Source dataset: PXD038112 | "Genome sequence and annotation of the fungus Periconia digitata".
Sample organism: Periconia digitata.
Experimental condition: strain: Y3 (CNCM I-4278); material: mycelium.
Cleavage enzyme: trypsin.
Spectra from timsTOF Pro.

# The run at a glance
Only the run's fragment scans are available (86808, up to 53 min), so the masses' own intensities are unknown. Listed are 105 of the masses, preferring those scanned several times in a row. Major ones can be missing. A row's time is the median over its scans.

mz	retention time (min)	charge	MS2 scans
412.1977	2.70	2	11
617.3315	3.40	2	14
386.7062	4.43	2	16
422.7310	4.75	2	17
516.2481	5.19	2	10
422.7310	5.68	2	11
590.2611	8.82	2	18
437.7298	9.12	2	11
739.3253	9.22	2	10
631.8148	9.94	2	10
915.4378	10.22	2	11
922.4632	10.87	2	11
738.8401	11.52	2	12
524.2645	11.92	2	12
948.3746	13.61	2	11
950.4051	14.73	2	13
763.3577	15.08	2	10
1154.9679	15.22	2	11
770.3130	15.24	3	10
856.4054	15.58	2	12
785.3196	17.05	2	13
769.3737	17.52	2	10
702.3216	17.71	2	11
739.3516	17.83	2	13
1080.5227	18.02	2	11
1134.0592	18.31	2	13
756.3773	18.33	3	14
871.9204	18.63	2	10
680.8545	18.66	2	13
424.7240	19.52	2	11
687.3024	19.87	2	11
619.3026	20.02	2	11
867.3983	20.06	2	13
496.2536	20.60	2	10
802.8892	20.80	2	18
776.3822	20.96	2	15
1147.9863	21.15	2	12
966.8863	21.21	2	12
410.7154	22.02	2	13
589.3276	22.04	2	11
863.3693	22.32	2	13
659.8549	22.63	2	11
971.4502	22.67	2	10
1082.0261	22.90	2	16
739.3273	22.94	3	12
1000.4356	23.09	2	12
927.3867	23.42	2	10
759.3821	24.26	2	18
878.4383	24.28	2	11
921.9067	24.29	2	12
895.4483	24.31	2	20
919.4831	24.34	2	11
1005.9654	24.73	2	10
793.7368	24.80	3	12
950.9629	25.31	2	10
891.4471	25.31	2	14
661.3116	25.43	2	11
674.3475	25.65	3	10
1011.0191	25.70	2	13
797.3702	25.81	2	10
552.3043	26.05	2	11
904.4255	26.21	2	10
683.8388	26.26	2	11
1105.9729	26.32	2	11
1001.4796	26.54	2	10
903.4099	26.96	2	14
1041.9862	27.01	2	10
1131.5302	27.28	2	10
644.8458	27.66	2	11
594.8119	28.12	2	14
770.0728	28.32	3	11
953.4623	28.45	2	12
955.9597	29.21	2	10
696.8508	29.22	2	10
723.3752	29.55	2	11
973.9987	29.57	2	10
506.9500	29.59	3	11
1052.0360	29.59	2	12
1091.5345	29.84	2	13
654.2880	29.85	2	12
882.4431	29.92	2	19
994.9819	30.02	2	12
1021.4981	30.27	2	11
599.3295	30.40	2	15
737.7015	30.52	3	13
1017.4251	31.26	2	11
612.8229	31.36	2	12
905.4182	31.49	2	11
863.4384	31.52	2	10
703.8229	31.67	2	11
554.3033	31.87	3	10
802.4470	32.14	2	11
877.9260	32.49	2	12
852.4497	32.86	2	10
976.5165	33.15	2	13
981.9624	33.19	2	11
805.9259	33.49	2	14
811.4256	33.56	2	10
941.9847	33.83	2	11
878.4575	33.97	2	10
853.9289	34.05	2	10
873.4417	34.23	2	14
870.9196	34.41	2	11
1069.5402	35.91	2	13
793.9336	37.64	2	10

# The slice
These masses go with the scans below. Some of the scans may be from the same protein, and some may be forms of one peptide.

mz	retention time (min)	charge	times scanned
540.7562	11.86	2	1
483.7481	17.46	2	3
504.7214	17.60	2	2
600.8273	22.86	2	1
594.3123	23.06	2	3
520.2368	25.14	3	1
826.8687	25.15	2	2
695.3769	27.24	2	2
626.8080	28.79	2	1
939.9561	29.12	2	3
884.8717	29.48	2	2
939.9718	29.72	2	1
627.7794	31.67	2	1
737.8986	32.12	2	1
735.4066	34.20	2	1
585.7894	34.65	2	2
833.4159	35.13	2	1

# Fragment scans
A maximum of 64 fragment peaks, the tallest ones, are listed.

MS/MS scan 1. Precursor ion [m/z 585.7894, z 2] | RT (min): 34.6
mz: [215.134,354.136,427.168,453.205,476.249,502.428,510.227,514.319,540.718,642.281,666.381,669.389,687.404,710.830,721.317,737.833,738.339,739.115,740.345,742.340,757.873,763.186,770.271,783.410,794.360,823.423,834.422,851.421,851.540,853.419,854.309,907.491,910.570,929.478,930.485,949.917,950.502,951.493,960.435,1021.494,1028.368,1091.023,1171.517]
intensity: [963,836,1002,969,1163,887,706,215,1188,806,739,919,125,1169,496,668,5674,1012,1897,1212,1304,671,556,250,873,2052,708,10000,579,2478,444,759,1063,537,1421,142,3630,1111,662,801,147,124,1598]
Labelled peaks: 354.136 (b3 +HDT); 453.205 (b4 +V); 510.227 (b5 +G); 738.339 (b7 +ID); 851.421 (b8 +L); 950.502 (b9 +V); 823.423 (a8)
Peptide candidates: {"HDTVGIDLVAM": 0.99}

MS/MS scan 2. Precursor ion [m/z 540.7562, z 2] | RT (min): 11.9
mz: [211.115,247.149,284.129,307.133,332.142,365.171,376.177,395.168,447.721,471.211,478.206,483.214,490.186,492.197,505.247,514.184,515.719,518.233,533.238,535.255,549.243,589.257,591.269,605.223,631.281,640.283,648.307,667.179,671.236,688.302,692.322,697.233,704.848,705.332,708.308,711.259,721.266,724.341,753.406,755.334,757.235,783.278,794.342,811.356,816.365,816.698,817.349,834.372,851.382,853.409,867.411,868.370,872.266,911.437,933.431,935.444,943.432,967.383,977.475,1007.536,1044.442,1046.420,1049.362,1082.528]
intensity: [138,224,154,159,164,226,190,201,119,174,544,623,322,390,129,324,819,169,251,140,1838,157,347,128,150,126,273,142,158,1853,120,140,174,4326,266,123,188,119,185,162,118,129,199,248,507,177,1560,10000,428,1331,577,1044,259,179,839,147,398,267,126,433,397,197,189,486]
Labelled peaks: 478.206 (y4); 549.243 (y5 +A); 648.307 (y6 +V); 705.332 (y7 +G); 834.372 (y8 +E); 933.431 (y9 +V); 631.281 (y6-NH3); 688.302 (y7-NH3); 816.365 (y8-H2O); 817.349 (y8-NH3)
Peptide candidates: {"FVEGVANGC[Carbamidomethyl]K": 0.99}

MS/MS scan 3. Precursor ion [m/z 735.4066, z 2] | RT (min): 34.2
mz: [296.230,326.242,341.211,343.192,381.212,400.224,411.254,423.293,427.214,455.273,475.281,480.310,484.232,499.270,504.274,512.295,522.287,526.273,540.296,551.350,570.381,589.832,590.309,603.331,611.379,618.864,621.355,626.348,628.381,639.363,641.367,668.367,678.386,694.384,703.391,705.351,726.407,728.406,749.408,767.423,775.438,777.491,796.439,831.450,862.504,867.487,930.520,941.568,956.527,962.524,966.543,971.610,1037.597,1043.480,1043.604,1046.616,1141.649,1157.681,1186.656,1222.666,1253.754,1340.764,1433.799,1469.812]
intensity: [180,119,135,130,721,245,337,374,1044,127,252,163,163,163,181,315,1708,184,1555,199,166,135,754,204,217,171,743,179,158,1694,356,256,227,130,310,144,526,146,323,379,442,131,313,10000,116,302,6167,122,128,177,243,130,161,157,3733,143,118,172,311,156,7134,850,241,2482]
Labelled peaks: 475.281 (y5); 590.309 (y6 +D); 703.391 (y7 +I); 831.450 (y9 +GA); 930.520 (y10 +V); 1043.604 (y11 +L); 1253.754 (y13 +PI); 1340.764 (y14 +S); 427.214 (b4); 540.296 (b5 +L); 639.363 (b6 +V); 767.423 (b8 +GA); 1222.666 (b13); 343.192 (y7-H2O^2+); 618.864 (y13-NH3^2+); 522.287 (b5-H2O); 621.355 (b6-H2O); 678.386 (b7-H2O); 749.408 (b8-H2O); 862.504 (b9-H2O); 726.407 (precursor-H2O^2+); 1469.812 (precursor); 326.242 (int. ILV); 411.254 (int. SPIL); 423.293 (int. PILV); 480.310 (int. PILVG); 551.350 (int. PILVGA)
Peptide candidates: {"ESPILVGAIDGIGTK": 0.99}

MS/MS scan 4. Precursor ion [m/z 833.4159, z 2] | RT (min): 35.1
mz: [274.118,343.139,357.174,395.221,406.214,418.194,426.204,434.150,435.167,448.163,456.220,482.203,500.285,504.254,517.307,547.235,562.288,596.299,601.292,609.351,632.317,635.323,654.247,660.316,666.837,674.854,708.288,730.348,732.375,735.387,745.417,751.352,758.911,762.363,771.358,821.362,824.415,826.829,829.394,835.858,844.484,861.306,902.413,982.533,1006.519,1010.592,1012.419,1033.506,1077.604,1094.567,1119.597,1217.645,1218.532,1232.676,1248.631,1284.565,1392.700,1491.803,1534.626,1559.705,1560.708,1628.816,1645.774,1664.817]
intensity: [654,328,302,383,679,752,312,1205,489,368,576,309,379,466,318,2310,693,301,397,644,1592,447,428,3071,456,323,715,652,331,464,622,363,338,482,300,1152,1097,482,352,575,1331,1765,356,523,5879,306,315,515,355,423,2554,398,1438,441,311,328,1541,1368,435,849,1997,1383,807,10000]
Labelled peaks: 1006.519 (y9); 1119.597 (y10 +I); 1232.676 (y11 +I); 1392.700 (y12 +C[Carbamidomethyl]); 274.118 (b2 +C[Carbamidomethyl]I); 434.150 (b3 +C[Carbamidomethyl]); 547.235 (b4 +I); 660.316 (b5 +I); 632.317 (a5); 824.415 (precursor-H2O^2+); 500.285 (int. IC[Carbamidomethyl]II); 601.292 (int. PQFEV)
Peptide candidates: {"C[Carbamidomethyl]IC[Carbamidomethyl]IIPQFEVSTAK": 0.90}
Probable second peptide in the scan: SGTSDPYLVLTLGDAR (2+, m/z 832.92): 448.163 (b5); 745.417 (y7); 821.362 (b8); 844.484 (y8); 1033.506 (b10)

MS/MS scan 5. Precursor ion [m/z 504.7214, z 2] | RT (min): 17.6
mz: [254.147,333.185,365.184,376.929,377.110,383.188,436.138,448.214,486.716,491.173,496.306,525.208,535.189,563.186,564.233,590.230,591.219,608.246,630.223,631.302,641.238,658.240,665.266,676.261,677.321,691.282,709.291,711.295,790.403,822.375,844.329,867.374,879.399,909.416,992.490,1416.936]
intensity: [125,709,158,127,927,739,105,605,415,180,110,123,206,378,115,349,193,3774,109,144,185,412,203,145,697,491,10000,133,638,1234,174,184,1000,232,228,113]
Labelled peaks: 333.185 (y2 +WK); 448.214 (y3 +D); 608.246 (y4 +C[Carbamidomethyl]); 709.291 (y5 +T); 822.375 (y6 +I); 879.399 (y7 +G); 676.261 (b6); 590.230 (y4-H2O); 591.219 (y4-NH3); 691.282 (y5-H2O); 383.188 (b4-H2O); 658.240 (b6-H2O); 844.329 (b7-H2O); 377.110 (int. TC[Carbamidomethyl]D); 563.186 (int. TC[Carbamidomethyl]DW)
Peptide candidates: {"EGITC[Carbamidomethyl]DWK": 0.99}

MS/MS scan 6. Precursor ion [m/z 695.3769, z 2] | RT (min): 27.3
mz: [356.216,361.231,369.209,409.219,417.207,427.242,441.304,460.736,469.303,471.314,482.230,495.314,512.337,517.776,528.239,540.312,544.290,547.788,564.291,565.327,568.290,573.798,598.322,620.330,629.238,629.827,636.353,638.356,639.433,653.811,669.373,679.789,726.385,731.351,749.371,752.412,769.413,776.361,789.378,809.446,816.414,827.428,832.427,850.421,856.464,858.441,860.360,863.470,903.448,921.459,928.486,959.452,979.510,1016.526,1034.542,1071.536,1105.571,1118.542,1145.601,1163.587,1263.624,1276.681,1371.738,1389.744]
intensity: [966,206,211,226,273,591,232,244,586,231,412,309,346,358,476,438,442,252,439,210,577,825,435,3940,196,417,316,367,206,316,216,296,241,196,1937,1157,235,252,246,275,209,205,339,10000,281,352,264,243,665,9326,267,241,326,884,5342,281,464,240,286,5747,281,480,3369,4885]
Labelled peaks: 620.330 (y6); 749.371 (y7 +E); 850.421 (y8 +T); 921.459 (y9 +A); 1034.542 (y10 +L); 517.776 (y10^2+); 1163.587 (y11 +E); 1276.681 (y12 +L); 356.216 (b3 +LLE); 469.303 (b4 +L); 928.486 (b9); 731.351 (y7-H2O); 417.207 (y8-NH3^2+); 903.448 (y9-H2O); 1016.526 (y10-H2O); 629.827 (y12-H2O^2+); 752.412 (b7-H2O); 809.446 (b8-H2O); 441.304 (a4); 1389.744 (precursor)
Peptide candidates: {"LLELATEGTTVSR": 0.99}

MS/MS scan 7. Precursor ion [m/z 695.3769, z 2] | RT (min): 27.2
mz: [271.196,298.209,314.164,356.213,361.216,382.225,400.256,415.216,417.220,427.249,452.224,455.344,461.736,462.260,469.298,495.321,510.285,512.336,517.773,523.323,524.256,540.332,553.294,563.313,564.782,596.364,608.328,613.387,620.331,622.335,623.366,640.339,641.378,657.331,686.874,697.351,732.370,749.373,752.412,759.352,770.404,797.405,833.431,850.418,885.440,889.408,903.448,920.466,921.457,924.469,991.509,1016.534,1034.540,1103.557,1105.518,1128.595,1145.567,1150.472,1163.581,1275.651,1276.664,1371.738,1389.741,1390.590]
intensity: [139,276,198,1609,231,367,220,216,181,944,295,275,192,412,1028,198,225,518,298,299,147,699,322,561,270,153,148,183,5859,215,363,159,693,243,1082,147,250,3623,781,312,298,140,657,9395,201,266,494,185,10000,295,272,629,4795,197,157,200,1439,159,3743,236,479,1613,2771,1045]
The same precursor as scan 6 and at about the same time. Recurring here: that scan's y6, y7, y8, y9, y10, y10^2+, y11 and y12.
Labelled peaks: 361.216 (y3 +VSR); 462.260 (y4 +T); 563.313 (y5 +T); 620.331 (y6 +G); 749.373 (y7 +E); 850.418 (y8 +T); 921.457 (y9 +A); 1034.540 (y10 +L); 517.773 (y10^2+); 1163.581 (y11 +E); 1276.664 (y12 +L); 356.213 (b3 +LLE); 469.298 (b4 +L); 540.332 (b5 +A); 641.378 (b6 +T); 1128.595 (b11); 903.448 (y9-H2O); 452.224 (y9-H2O^2+); 1016.534 (y10-H2O); 1145.567 (y11-H2O); 623.366 (b6-H2O); 752.412 (b7-H2O); 512.336 (a5); 613.387 (a6); 1389.741 (precursor); 415.216 (int. ELAT); 427.249 (int. LELA)
Peptide candidates: {"LLELATEGTTVSR": 0.99}

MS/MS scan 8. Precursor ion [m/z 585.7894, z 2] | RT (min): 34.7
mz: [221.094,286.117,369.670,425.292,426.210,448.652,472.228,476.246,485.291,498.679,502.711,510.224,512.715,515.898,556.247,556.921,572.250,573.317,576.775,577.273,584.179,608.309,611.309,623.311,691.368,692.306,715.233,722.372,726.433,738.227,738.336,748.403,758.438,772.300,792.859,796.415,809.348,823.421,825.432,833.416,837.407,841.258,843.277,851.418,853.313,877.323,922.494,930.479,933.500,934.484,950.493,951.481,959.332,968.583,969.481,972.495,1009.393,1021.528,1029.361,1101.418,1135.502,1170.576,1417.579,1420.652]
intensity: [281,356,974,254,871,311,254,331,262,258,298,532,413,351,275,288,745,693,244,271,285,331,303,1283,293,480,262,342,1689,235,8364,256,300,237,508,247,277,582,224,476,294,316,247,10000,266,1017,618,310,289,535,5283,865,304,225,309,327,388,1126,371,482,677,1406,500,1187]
Same precursor as scan 1 and at about the same time. Recurring here: that scan's b5, b7, b8 and b9.
Labelled peaks: 221.094 (y2 +AM); 510.224 (b5); 623.311 (b6 +I); 738.336 (b7 +D); 369.670 (b7^2+); 851.418 (b8 +L); 426.210 (b8^2+); 950.493 (b9 +V); 1021.528 (b10 +A); 833.416 (b8-H2O); 823.421 (a8); 922.494 (a9); 576.775 (precursor-H2O^2+); 577.273 (precursor-NH3^2+); 1170.576 (precursor)
Peptide candidates: {"HDTVGIDLVAM": 0.99}

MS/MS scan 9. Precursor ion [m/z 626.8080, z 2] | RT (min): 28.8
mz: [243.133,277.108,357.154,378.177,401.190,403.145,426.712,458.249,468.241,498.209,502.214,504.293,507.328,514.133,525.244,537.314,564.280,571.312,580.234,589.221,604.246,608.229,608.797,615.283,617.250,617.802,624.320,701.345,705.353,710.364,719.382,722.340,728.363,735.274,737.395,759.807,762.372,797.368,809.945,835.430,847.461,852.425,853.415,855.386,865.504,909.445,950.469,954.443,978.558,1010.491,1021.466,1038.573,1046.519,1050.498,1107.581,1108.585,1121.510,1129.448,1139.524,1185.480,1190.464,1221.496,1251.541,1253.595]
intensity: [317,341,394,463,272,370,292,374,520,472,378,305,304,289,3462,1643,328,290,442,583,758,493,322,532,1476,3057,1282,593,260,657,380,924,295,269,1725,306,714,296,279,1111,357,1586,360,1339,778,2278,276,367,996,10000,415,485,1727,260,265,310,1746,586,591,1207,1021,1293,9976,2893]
Labelled peaks: 378.177 (y3 +AC[Carbamidomethyl]K); 525.244 (y4 +F); 624.320 (y5 +V); 737.395 (y6 +L); 852.425 (y7 +D); 426.712 (y7^2+); 909.445 (y8 +G); 1010.491 (y9 +T); 1139.524 (y10 +E); 243.133 (b2 +LE); 728.363 (b7); 1121.510 (y10-H2O); 498.209 (b5-H2O); 710.364 (b7-H2O); 617.802 (precursor-H2O^2+); 403.145 (int. ETGD)
Peptide candidates: {"LETGDLVFAC[Carbamidomethyl]K": 0.99}

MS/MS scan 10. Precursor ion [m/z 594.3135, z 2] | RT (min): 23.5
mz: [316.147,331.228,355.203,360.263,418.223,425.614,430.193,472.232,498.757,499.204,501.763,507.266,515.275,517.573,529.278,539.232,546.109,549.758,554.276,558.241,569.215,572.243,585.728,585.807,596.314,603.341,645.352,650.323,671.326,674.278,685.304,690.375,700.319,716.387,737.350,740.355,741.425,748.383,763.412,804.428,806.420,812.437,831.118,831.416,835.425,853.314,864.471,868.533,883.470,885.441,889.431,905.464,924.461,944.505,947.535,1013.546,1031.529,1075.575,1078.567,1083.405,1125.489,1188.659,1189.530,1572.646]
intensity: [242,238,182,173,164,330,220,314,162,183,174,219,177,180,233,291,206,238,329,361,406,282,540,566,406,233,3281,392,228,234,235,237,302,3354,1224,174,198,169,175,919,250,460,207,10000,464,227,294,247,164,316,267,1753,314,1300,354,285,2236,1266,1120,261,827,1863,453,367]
Labelled peaks: 645.352 (y6); 716.387 (y7 +A); 831.416 (y8 +D); 944.505 (y9 +I); 1031.529 (y10 +S); 472.232 (b5); 507.266 (y10-H2O^2+); 585.807 (precursor-NH3^2+); 316.147 (int. SID)
Peptide candidates: {"GVSIDAGNDLVK": 0.90}

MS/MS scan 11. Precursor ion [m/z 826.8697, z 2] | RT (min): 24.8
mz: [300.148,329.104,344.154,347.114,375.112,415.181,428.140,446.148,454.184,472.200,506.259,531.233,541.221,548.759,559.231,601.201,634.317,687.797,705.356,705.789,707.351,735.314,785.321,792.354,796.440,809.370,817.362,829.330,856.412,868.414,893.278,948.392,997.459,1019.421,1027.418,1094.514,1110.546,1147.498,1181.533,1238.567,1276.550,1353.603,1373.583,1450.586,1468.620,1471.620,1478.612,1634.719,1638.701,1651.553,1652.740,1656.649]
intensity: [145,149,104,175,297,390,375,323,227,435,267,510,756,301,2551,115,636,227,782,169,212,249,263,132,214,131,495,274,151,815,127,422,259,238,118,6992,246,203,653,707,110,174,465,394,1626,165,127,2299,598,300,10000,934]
Labelled peaks: 506.259 (y4); 634.317 (y5 +Q); 705.356 (y6 +A); 868.414 (y7 +Y); 997.459 (y8 +E); 1094.514 (y9 +P); 1181.533 (y10 +S); 1238.567 (y11 +G); 1353.603 (y12 +D); 1468.620 (y13 +D); 300.148 (b3 +AID); 415.181 (b4 +D); 472.200 (b5 +G); 559.231 (b6 +S); 785.321 (b8 +PE); 948.392 (b9 +Y); 1019.421 (b10 +A); 1147.498 (b11 +Q); 1276.550 (b12 +E); 1450.586 (y13-H2O); 454.184 (b5-H2O); 541.221 (b6-H2O); 1652.740 (precursor); 375.112 (int. DDGS)
Peptide candidates: {"AIDDGSPEYAQEVMK": 0.99}

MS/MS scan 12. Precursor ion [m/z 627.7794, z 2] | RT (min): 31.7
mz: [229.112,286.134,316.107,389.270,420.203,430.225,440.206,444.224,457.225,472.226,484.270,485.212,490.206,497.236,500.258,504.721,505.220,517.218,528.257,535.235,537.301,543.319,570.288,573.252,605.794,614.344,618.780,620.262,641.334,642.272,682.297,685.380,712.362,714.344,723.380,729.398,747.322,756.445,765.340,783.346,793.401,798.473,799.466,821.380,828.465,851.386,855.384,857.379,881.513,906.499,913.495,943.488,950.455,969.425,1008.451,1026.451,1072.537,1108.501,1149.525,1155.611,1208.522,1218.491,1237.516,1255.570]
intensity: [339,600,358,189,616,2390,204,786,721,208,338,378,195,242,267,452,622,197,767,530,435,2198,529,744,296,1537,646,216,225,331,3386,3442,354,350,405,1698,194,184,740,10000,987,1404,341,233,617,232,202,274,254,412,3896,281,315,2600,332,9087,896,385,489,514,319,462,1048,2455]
Labelled peaks: 420.203 (y4); 535.235 (y5 +D); 682.297 (y6 +F); 783.346 (y7 +T); 969.425 (y8 +W); 485.212 (y8^2+); 1026.451 (y9 +G); 286.134 (b3 +DLG); 472.226 (b4 +W); 573.252 (b5 +T); 517.218 (y5-H2O); 765.340 (y7-H2O); 1008.451 (y9-H2O); 504.721 (y9-H2O^2+); 505.220 (y9-NH3^2+); 444.224 (a4); 618.780 (precursor-H2O^2+)
Peptide candidates: {"DLGWTFDGSEK": 0.99}
Probable second peptide in the scan: VEIDLAAIPEGK (2+, m/z 627.84): 430.225 (y4); 457.225 (b4); 614.344 (y6); 685.380 (y7); 913.495 (y9); 1155.611 (y11)

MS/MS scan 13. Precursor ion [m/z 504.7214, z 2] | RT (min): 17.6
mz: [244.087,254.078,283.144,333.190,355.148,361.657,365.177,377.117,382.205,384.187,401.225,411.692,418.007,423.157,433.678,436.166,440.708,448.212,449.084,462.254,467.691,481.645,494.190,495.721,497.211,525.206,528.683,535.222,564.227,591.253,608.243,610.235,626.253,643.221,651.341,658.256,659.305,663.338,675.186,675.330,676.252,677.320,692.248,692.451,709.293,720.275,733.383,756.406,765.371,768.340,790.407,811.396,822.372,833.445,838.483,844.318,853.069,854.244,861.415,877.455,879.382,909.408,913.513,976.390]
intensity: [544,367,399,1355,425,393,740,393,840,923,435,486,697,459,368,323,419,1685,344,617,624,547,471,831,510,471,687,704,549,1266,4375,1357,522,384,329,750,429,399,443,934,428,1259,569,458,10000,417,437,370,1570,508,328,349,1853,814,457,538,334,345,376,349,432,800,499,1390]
The same precursor as scan 5 and at about the same time. Shared peaks include scan 5's b6, y2, y3, y4, y5, y6 and y7.
Labelled peaks: 333.190 (y2 +WK); 448.212 (y3 +D); 608.243 (y4 +C[Carbamidomethyl]); 709.293 (y5 +T); 355.148 (y5^2+); 822.372 (y6 +I); 411.692 (y6^2+); 879.382 (y7 +G); 676.252 (b6); 658.256 (b6-H2O); 844.318 (b7-H2O); 495.721 (precursor-H2O^2+)
Peptide candidates: {"EGITC[Carbamidomethyl]DWK": 0.99}

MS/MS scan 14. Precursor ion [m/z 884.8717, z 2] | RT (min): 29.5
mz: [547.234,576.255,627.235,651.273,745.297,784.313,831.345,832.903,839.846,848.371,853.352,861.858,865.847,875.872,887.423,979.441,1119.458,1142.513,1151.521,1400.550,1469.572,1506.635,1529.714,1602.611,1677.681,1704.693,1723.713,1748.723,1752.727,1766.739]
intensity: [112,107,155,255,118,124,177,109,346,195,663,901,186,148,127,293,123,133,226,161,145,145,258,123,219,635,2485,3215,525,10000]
Labelled peaks: 651.273 (y6); 979.441 (y9 +SQL); 1142.513 (y10 +Y); 627.235 (b6); 576.255 (y5-H2O); 875.872 (precursor-H2O^2+)
Peptide candidates: {"DGGSYFYSQLGC[Carbamidomethyl]TDAK": 0.60}

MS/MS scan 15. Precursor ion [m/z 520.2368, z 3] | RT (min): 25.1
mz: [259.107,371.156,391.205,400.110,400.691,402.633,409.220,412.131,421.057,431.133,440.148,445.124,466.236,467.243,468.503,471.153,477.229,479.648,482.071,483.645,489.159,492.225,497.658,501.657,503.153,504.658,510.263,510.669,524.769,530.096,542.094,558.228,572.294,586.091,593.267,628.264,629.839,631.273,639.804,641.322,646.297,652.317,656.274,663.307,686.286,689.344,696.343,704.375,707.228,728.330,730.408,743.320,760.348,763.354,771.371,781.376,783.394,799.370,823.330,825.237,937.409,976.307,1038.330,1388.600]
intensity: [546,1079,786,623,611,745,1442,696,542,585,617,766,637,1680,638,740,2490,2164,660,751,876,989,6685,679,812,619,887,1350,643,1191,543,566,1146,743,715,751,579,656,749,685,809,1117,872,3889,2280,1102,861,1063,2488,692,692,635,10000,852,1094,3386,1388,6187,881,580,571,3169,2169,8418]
Labelled peaks: 477.229 (y4); 663.307 (y5 +W); 760.348 (y6 +P); 1388.600 (y12); 728.330 (b7); 799.370 (b8 +A); 743.320 (y6-NH3); 686.286 (y12-NH3^2+); 771.371 (a8)
Peptide candidates: {"GLGFHDTAPWDQSK": 0.90}

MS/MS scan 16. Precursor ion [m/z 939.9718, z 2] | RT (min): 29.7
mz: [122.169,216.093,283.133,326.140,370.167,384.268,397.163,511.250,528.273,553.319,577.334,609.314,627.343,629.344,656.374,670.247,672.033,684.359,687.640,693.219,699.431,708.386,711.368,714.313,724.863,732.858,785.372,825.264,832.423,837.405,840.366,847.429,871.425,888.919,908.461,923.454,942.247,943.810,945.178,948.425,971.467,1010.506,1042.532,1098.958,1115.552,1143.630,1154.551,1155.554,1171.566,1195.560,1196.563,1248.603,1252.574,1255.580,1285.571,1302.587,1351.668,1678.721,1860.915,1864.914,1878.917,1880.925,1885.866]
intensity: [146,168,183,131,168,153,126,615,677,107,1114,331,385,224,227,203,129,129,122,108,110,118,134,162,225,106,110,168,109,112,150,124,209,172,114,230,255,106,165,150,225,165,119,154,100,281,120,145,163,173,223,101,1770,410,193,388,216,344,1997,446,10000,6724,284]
Labelled peaks: 577.334 (y5); 708.386 (y6 +M); 837.405 (y7 +E); 908.461 (y8 +A); 1195.560 (y11 +GET); 1252.574 (y12 +G); 1351.668 (y13 +V); 832.423 (y17^2+); 528.273 (b6); 627.343 (b7 +V); 684.359 (b8 +G); 971.467 (b11 +GET); 1042.532 (b12 +A); 1171.566 (b13 +E); 1302.587 (b14 +M); 326.140 (b4-H2O); 511.250 (b6-NH3); 1154.551 (b13-NH3); 1285.571 (b14-NH3); 656.374 (a8); 1878.917 (precursor); 1155.554 (b13-NH3 isotope); 1196.563 (y11 isotope)
Peptide candidates: {"QSGAALVGGETAEMPGIYK": 0.90}

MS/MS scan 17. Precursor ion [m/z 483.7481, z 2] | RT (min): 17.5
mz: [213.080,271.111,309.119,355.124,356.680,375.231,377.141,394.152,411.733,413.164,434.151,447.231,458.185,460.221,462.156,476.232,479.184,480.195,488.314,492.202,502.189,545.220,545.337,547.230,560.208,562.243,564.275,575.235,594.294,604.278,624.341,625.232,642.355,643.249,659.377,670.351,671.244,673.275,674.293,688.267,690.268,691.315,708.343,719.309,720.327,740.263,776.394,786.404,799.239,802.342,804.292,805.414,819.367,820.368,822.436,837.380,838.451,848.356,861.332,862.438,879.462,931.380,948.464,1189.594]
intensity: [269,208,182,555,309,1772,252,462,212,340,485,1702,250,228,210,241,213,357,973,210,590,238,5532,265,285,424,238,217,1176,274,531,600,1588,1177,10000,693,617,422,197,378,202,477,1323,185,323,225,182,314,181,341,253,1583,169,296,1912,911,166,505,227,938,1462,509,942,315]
Labelled peaks: 375.231 (y3 +SLR); 488.314 (y4 +I); 545.337 (y5 +G); 659.377 (y6 +N); 822.436 (y7 +Y); 879.462 (y8 +G); 479.184 (b5); 642.355 (y6-NH3); 805.414 (y7-NH3); 862.438 (y8-NH3); 462.156 (b5-NH3); 575.235 (b6-NH3)
Peptide candidates: {"SGYNGISLR": 0.99}

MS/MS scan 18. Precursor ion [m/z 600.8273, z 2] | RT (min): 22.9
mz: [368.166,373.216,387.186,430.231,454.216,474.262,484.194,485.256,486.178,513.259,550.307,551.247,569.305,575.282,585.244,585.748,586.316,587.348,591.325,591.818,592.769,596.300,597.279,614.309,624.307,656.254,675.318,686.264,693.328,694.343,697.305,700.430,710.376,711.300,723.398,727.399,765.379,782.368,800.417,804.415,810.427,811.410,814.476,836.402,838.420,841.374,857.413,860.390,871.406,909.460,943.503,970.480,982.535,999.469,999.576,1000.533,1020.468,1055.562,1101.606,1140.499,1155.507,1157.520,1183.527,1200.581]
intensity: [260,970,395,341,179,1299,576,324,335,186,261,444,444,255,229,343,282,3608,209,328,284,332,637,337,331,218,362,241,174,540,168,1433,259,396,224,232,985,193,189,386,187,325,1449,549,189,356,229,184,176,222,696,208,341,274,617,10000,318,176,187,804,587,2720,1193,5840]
Labelled peaks: 373.216 (y3 +PTR); 474.262 (y4 +T); 587.348 (y5 +L); 700.430 (y6 +L); 814.476 (y7 +N); 943.503 (y8 +E); 1000.533 (y9 +G); 550.307 (y10^2+ +V); 387.186 (b4); 614.309 (b6 +NL); 727.399 (b7 +L); 982.535 (y9-H2O); 484.194 (b5-NH3); 596.300 (b6-H2O); 597.279 (b6-NH3); 710.376 (b7-NH3); 810.427 (b8-H2O); 811.410 (b8-NH3); 586.316 (a6); 591.818 (precursor-H2O^2+)
Peptide candidates: {"TVGENLLTPTR": 0.99}

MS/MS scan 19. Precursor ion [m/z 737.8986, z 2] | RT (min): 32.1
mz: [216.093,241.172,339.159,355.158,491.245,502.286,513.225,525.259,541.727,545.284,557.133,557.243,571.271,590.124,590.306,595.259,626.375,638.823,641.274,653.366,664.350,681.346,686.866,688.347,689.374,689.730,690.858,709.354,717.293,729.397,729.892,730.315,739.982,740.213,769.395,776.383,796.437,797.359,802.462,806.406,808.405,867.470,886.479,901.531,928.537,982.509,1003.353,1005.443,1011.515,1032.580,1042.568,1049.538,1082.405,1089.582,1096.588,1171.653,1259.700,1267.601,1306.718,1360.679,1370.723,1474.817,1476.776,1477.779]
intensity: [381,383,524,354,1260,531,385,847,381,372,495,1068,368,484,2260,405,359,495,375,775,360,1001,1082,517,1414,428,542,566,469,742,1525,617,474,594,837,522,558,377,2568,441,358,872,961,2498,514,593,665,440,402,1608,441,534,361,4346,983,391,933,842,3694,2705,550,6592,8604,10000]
Labelled peaks: 491.245 (y4); 590.306 (y5 +V); 689.374 (y6 +V); 802.462 (y7 +L); 901.531 (y8 +V); 1032.580 (y9 +M); 1089.582 (y10 +G); 1259.700 (y12 +GL); 216.093 (b2 +NT); 557.243 (b6-NH3); 769.395 (b8-NH3); 867.470 (b9-H2O); 729.397 (precursor-NH3^2+)
Peptide candidates: {"NTGLGMVLVVSQEK": 0.99}

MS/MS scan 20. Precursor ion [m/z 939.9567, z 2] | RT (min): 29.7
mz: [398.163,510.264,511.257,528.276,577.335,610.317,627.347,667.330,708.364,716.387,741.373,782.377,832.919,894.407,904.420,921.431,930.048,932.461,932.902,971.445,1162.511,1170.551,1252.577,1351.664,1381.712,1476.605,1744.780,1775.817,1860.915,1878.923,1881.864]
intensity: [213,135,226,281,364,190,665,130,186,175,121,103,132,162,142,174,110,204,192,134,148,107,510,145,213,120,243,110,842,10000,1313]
Same precursor as scan 16 and at about the same time. Recurring here: that scan's b6, b7, y5, y12 and y13.
Labelled peaks: 577.335 (y5); 708.364 (y6 +M); 1252.577 (y12); 1351.664 (y13 +V); 528.276 (b6); 627.347 (b7 +V); 398.163 (b5-NH3); 510.264 (b6-H2O); 511.257 (b6-NH3); 610.317 (b7-NH3); 667.330 (b8-NH3); 1878.923 (precursor)
Peptide candidates: {"QSGAALVGGETAEMPGIYK": 0.60}

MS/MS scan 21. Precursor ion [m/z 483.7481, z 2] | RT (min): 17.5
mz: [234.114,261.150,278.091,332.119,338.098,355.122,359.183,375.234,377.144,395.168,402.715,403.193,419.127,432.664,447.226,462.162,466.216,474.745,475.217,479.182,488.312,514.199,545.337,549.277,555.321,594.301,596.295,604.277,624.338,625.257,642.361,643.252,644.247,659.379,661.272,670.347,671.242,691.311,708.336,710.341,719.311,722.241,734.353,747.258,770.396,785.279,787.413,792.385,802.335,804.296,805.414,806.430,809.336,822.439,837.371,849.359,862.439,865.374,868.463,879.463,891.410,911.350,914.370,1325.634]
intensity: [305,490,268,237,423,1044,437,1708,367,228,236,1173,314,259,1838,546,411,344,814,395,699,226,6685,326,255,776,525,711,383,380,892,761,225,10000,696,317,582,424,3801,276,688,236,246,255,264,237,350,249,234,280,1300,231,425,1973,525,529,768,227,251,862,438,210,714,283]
Same precursor as scan 17 and at about the same time. Shared peaks include scan 17's b5, y3, y4, y5, y6, y7 and y8.
Labelled peaks: 375.234 (y3 +SLR); 488.312 (y4 +I); 545.337 (y5 +G); 659.379 (y6 +N); 822.439 (y7 +Y); 879.463 (y8 +G); 479.182 (b5); 792.385 (b8 +ISL); 642.361 (y6-NH3); 805.414 (y7-NH3); 402.715 (y7-H2O^2+); 862.439 (y8-NH3); 462.162 (b5-NH3); 474.745 (precursor-H2O^2+)
Peptide candidates: {"SGYNGISLR": 0.99}

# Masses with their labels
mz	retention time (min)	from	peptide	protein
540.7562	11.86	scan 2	FVEGVANGC[Carbamidomethyl]K	Homoserine kinase (A0A9W4UHJ0)
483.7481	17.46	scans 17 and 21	SGYNGISLR	NodB homology domain-containing protein (A0A9W4UAB2)
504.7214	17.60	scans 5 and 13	EGITC[Carbamidomethyl]DWK	Homoserine kinase (A0A9W4UHJ0)
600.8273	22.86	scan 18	TVGENLLTPTR	Homoserine kinase (A0A9W4UHJ0)
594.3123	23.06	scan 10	GVSIDAGNDLVK	Homoserine kinase (A0A9W4UHJ0)
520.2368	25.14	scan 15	GLGFHDTAPWDQSK	Homoserine kinase (A0A9W4UHJ0)
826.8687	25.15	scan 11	AIDDGSPEYAQEVMK	NodB homology domain-containing protein (A0A9W4UAB2)
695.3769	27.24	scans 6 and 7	LLELATEGTTVSR	Homoserine kinase (A0A9W4UHJ0)
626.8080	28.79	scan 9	LETGDLVFAC[Carbamidomethyl]K	NodB homology domain-containing protein (A0A9W4UAB2)
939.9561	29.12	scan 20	QSGAALVGGETAEMPGIYK (uncertain)	Homoserine kinase (A0A9W4UHJ0), if the peptide is right
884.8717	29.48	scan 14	DGGSYFYSQLGC[Carbamidomethyl]TDAK (uncertain)	NodB homology domain-containing protein (A0A9W4UAB2), if the peptide is right
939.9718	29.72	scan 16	QSGAALVGGETAEMPGIYK	Homoserine kinase (A0A9W4UHJ0)
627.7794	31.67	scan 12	DLGWTFDGSEK	NodB homology domain-containing protein (A0A9W4UAB2)
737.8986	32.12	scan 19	NTGLGMVLVVSQEK	Homoserine kinase (A0A9W4UHJ0)
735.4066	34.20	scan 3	ESPILVGAIDGIGTK	Homoserine kinase (A0A9W4UHJ0)
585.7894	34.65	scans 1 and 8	HDTVGIDLVAM	Homoserine kinase (A0A9W4UHJ0)
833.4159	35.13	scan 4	C[Carbamidomethyl]IC[Carbamidomethyl]IIPQFEVSTAK	Homoserine kinase (A0A9W4UHJ0)

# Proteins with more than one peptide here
- Scans 1, 2, 3, 4, 5, 6, 7, 8, 10, 13, 15, 16, 18 and 19: 11 peptides of Homoserine kinase (PDIGIT_LOCUS7886, A0A9W4UHJ0). These scans cover residues 210-223, 330-350, 368-379, 413-427, 437-447, 479-507, 564-588 and 660-673 of its 711 residues. Scan 20 may belong here too.
- Scans 9, 11, 12, 17 and 21: 4 peptides of NodB homology domain-containing protein (PDIGIT_LOCUS5286, A0A9W4UAB2). These scans cover residues 293-301, 334-344, 570-580 and 588-602 of its 786 residues. Scan 14 may belong here too.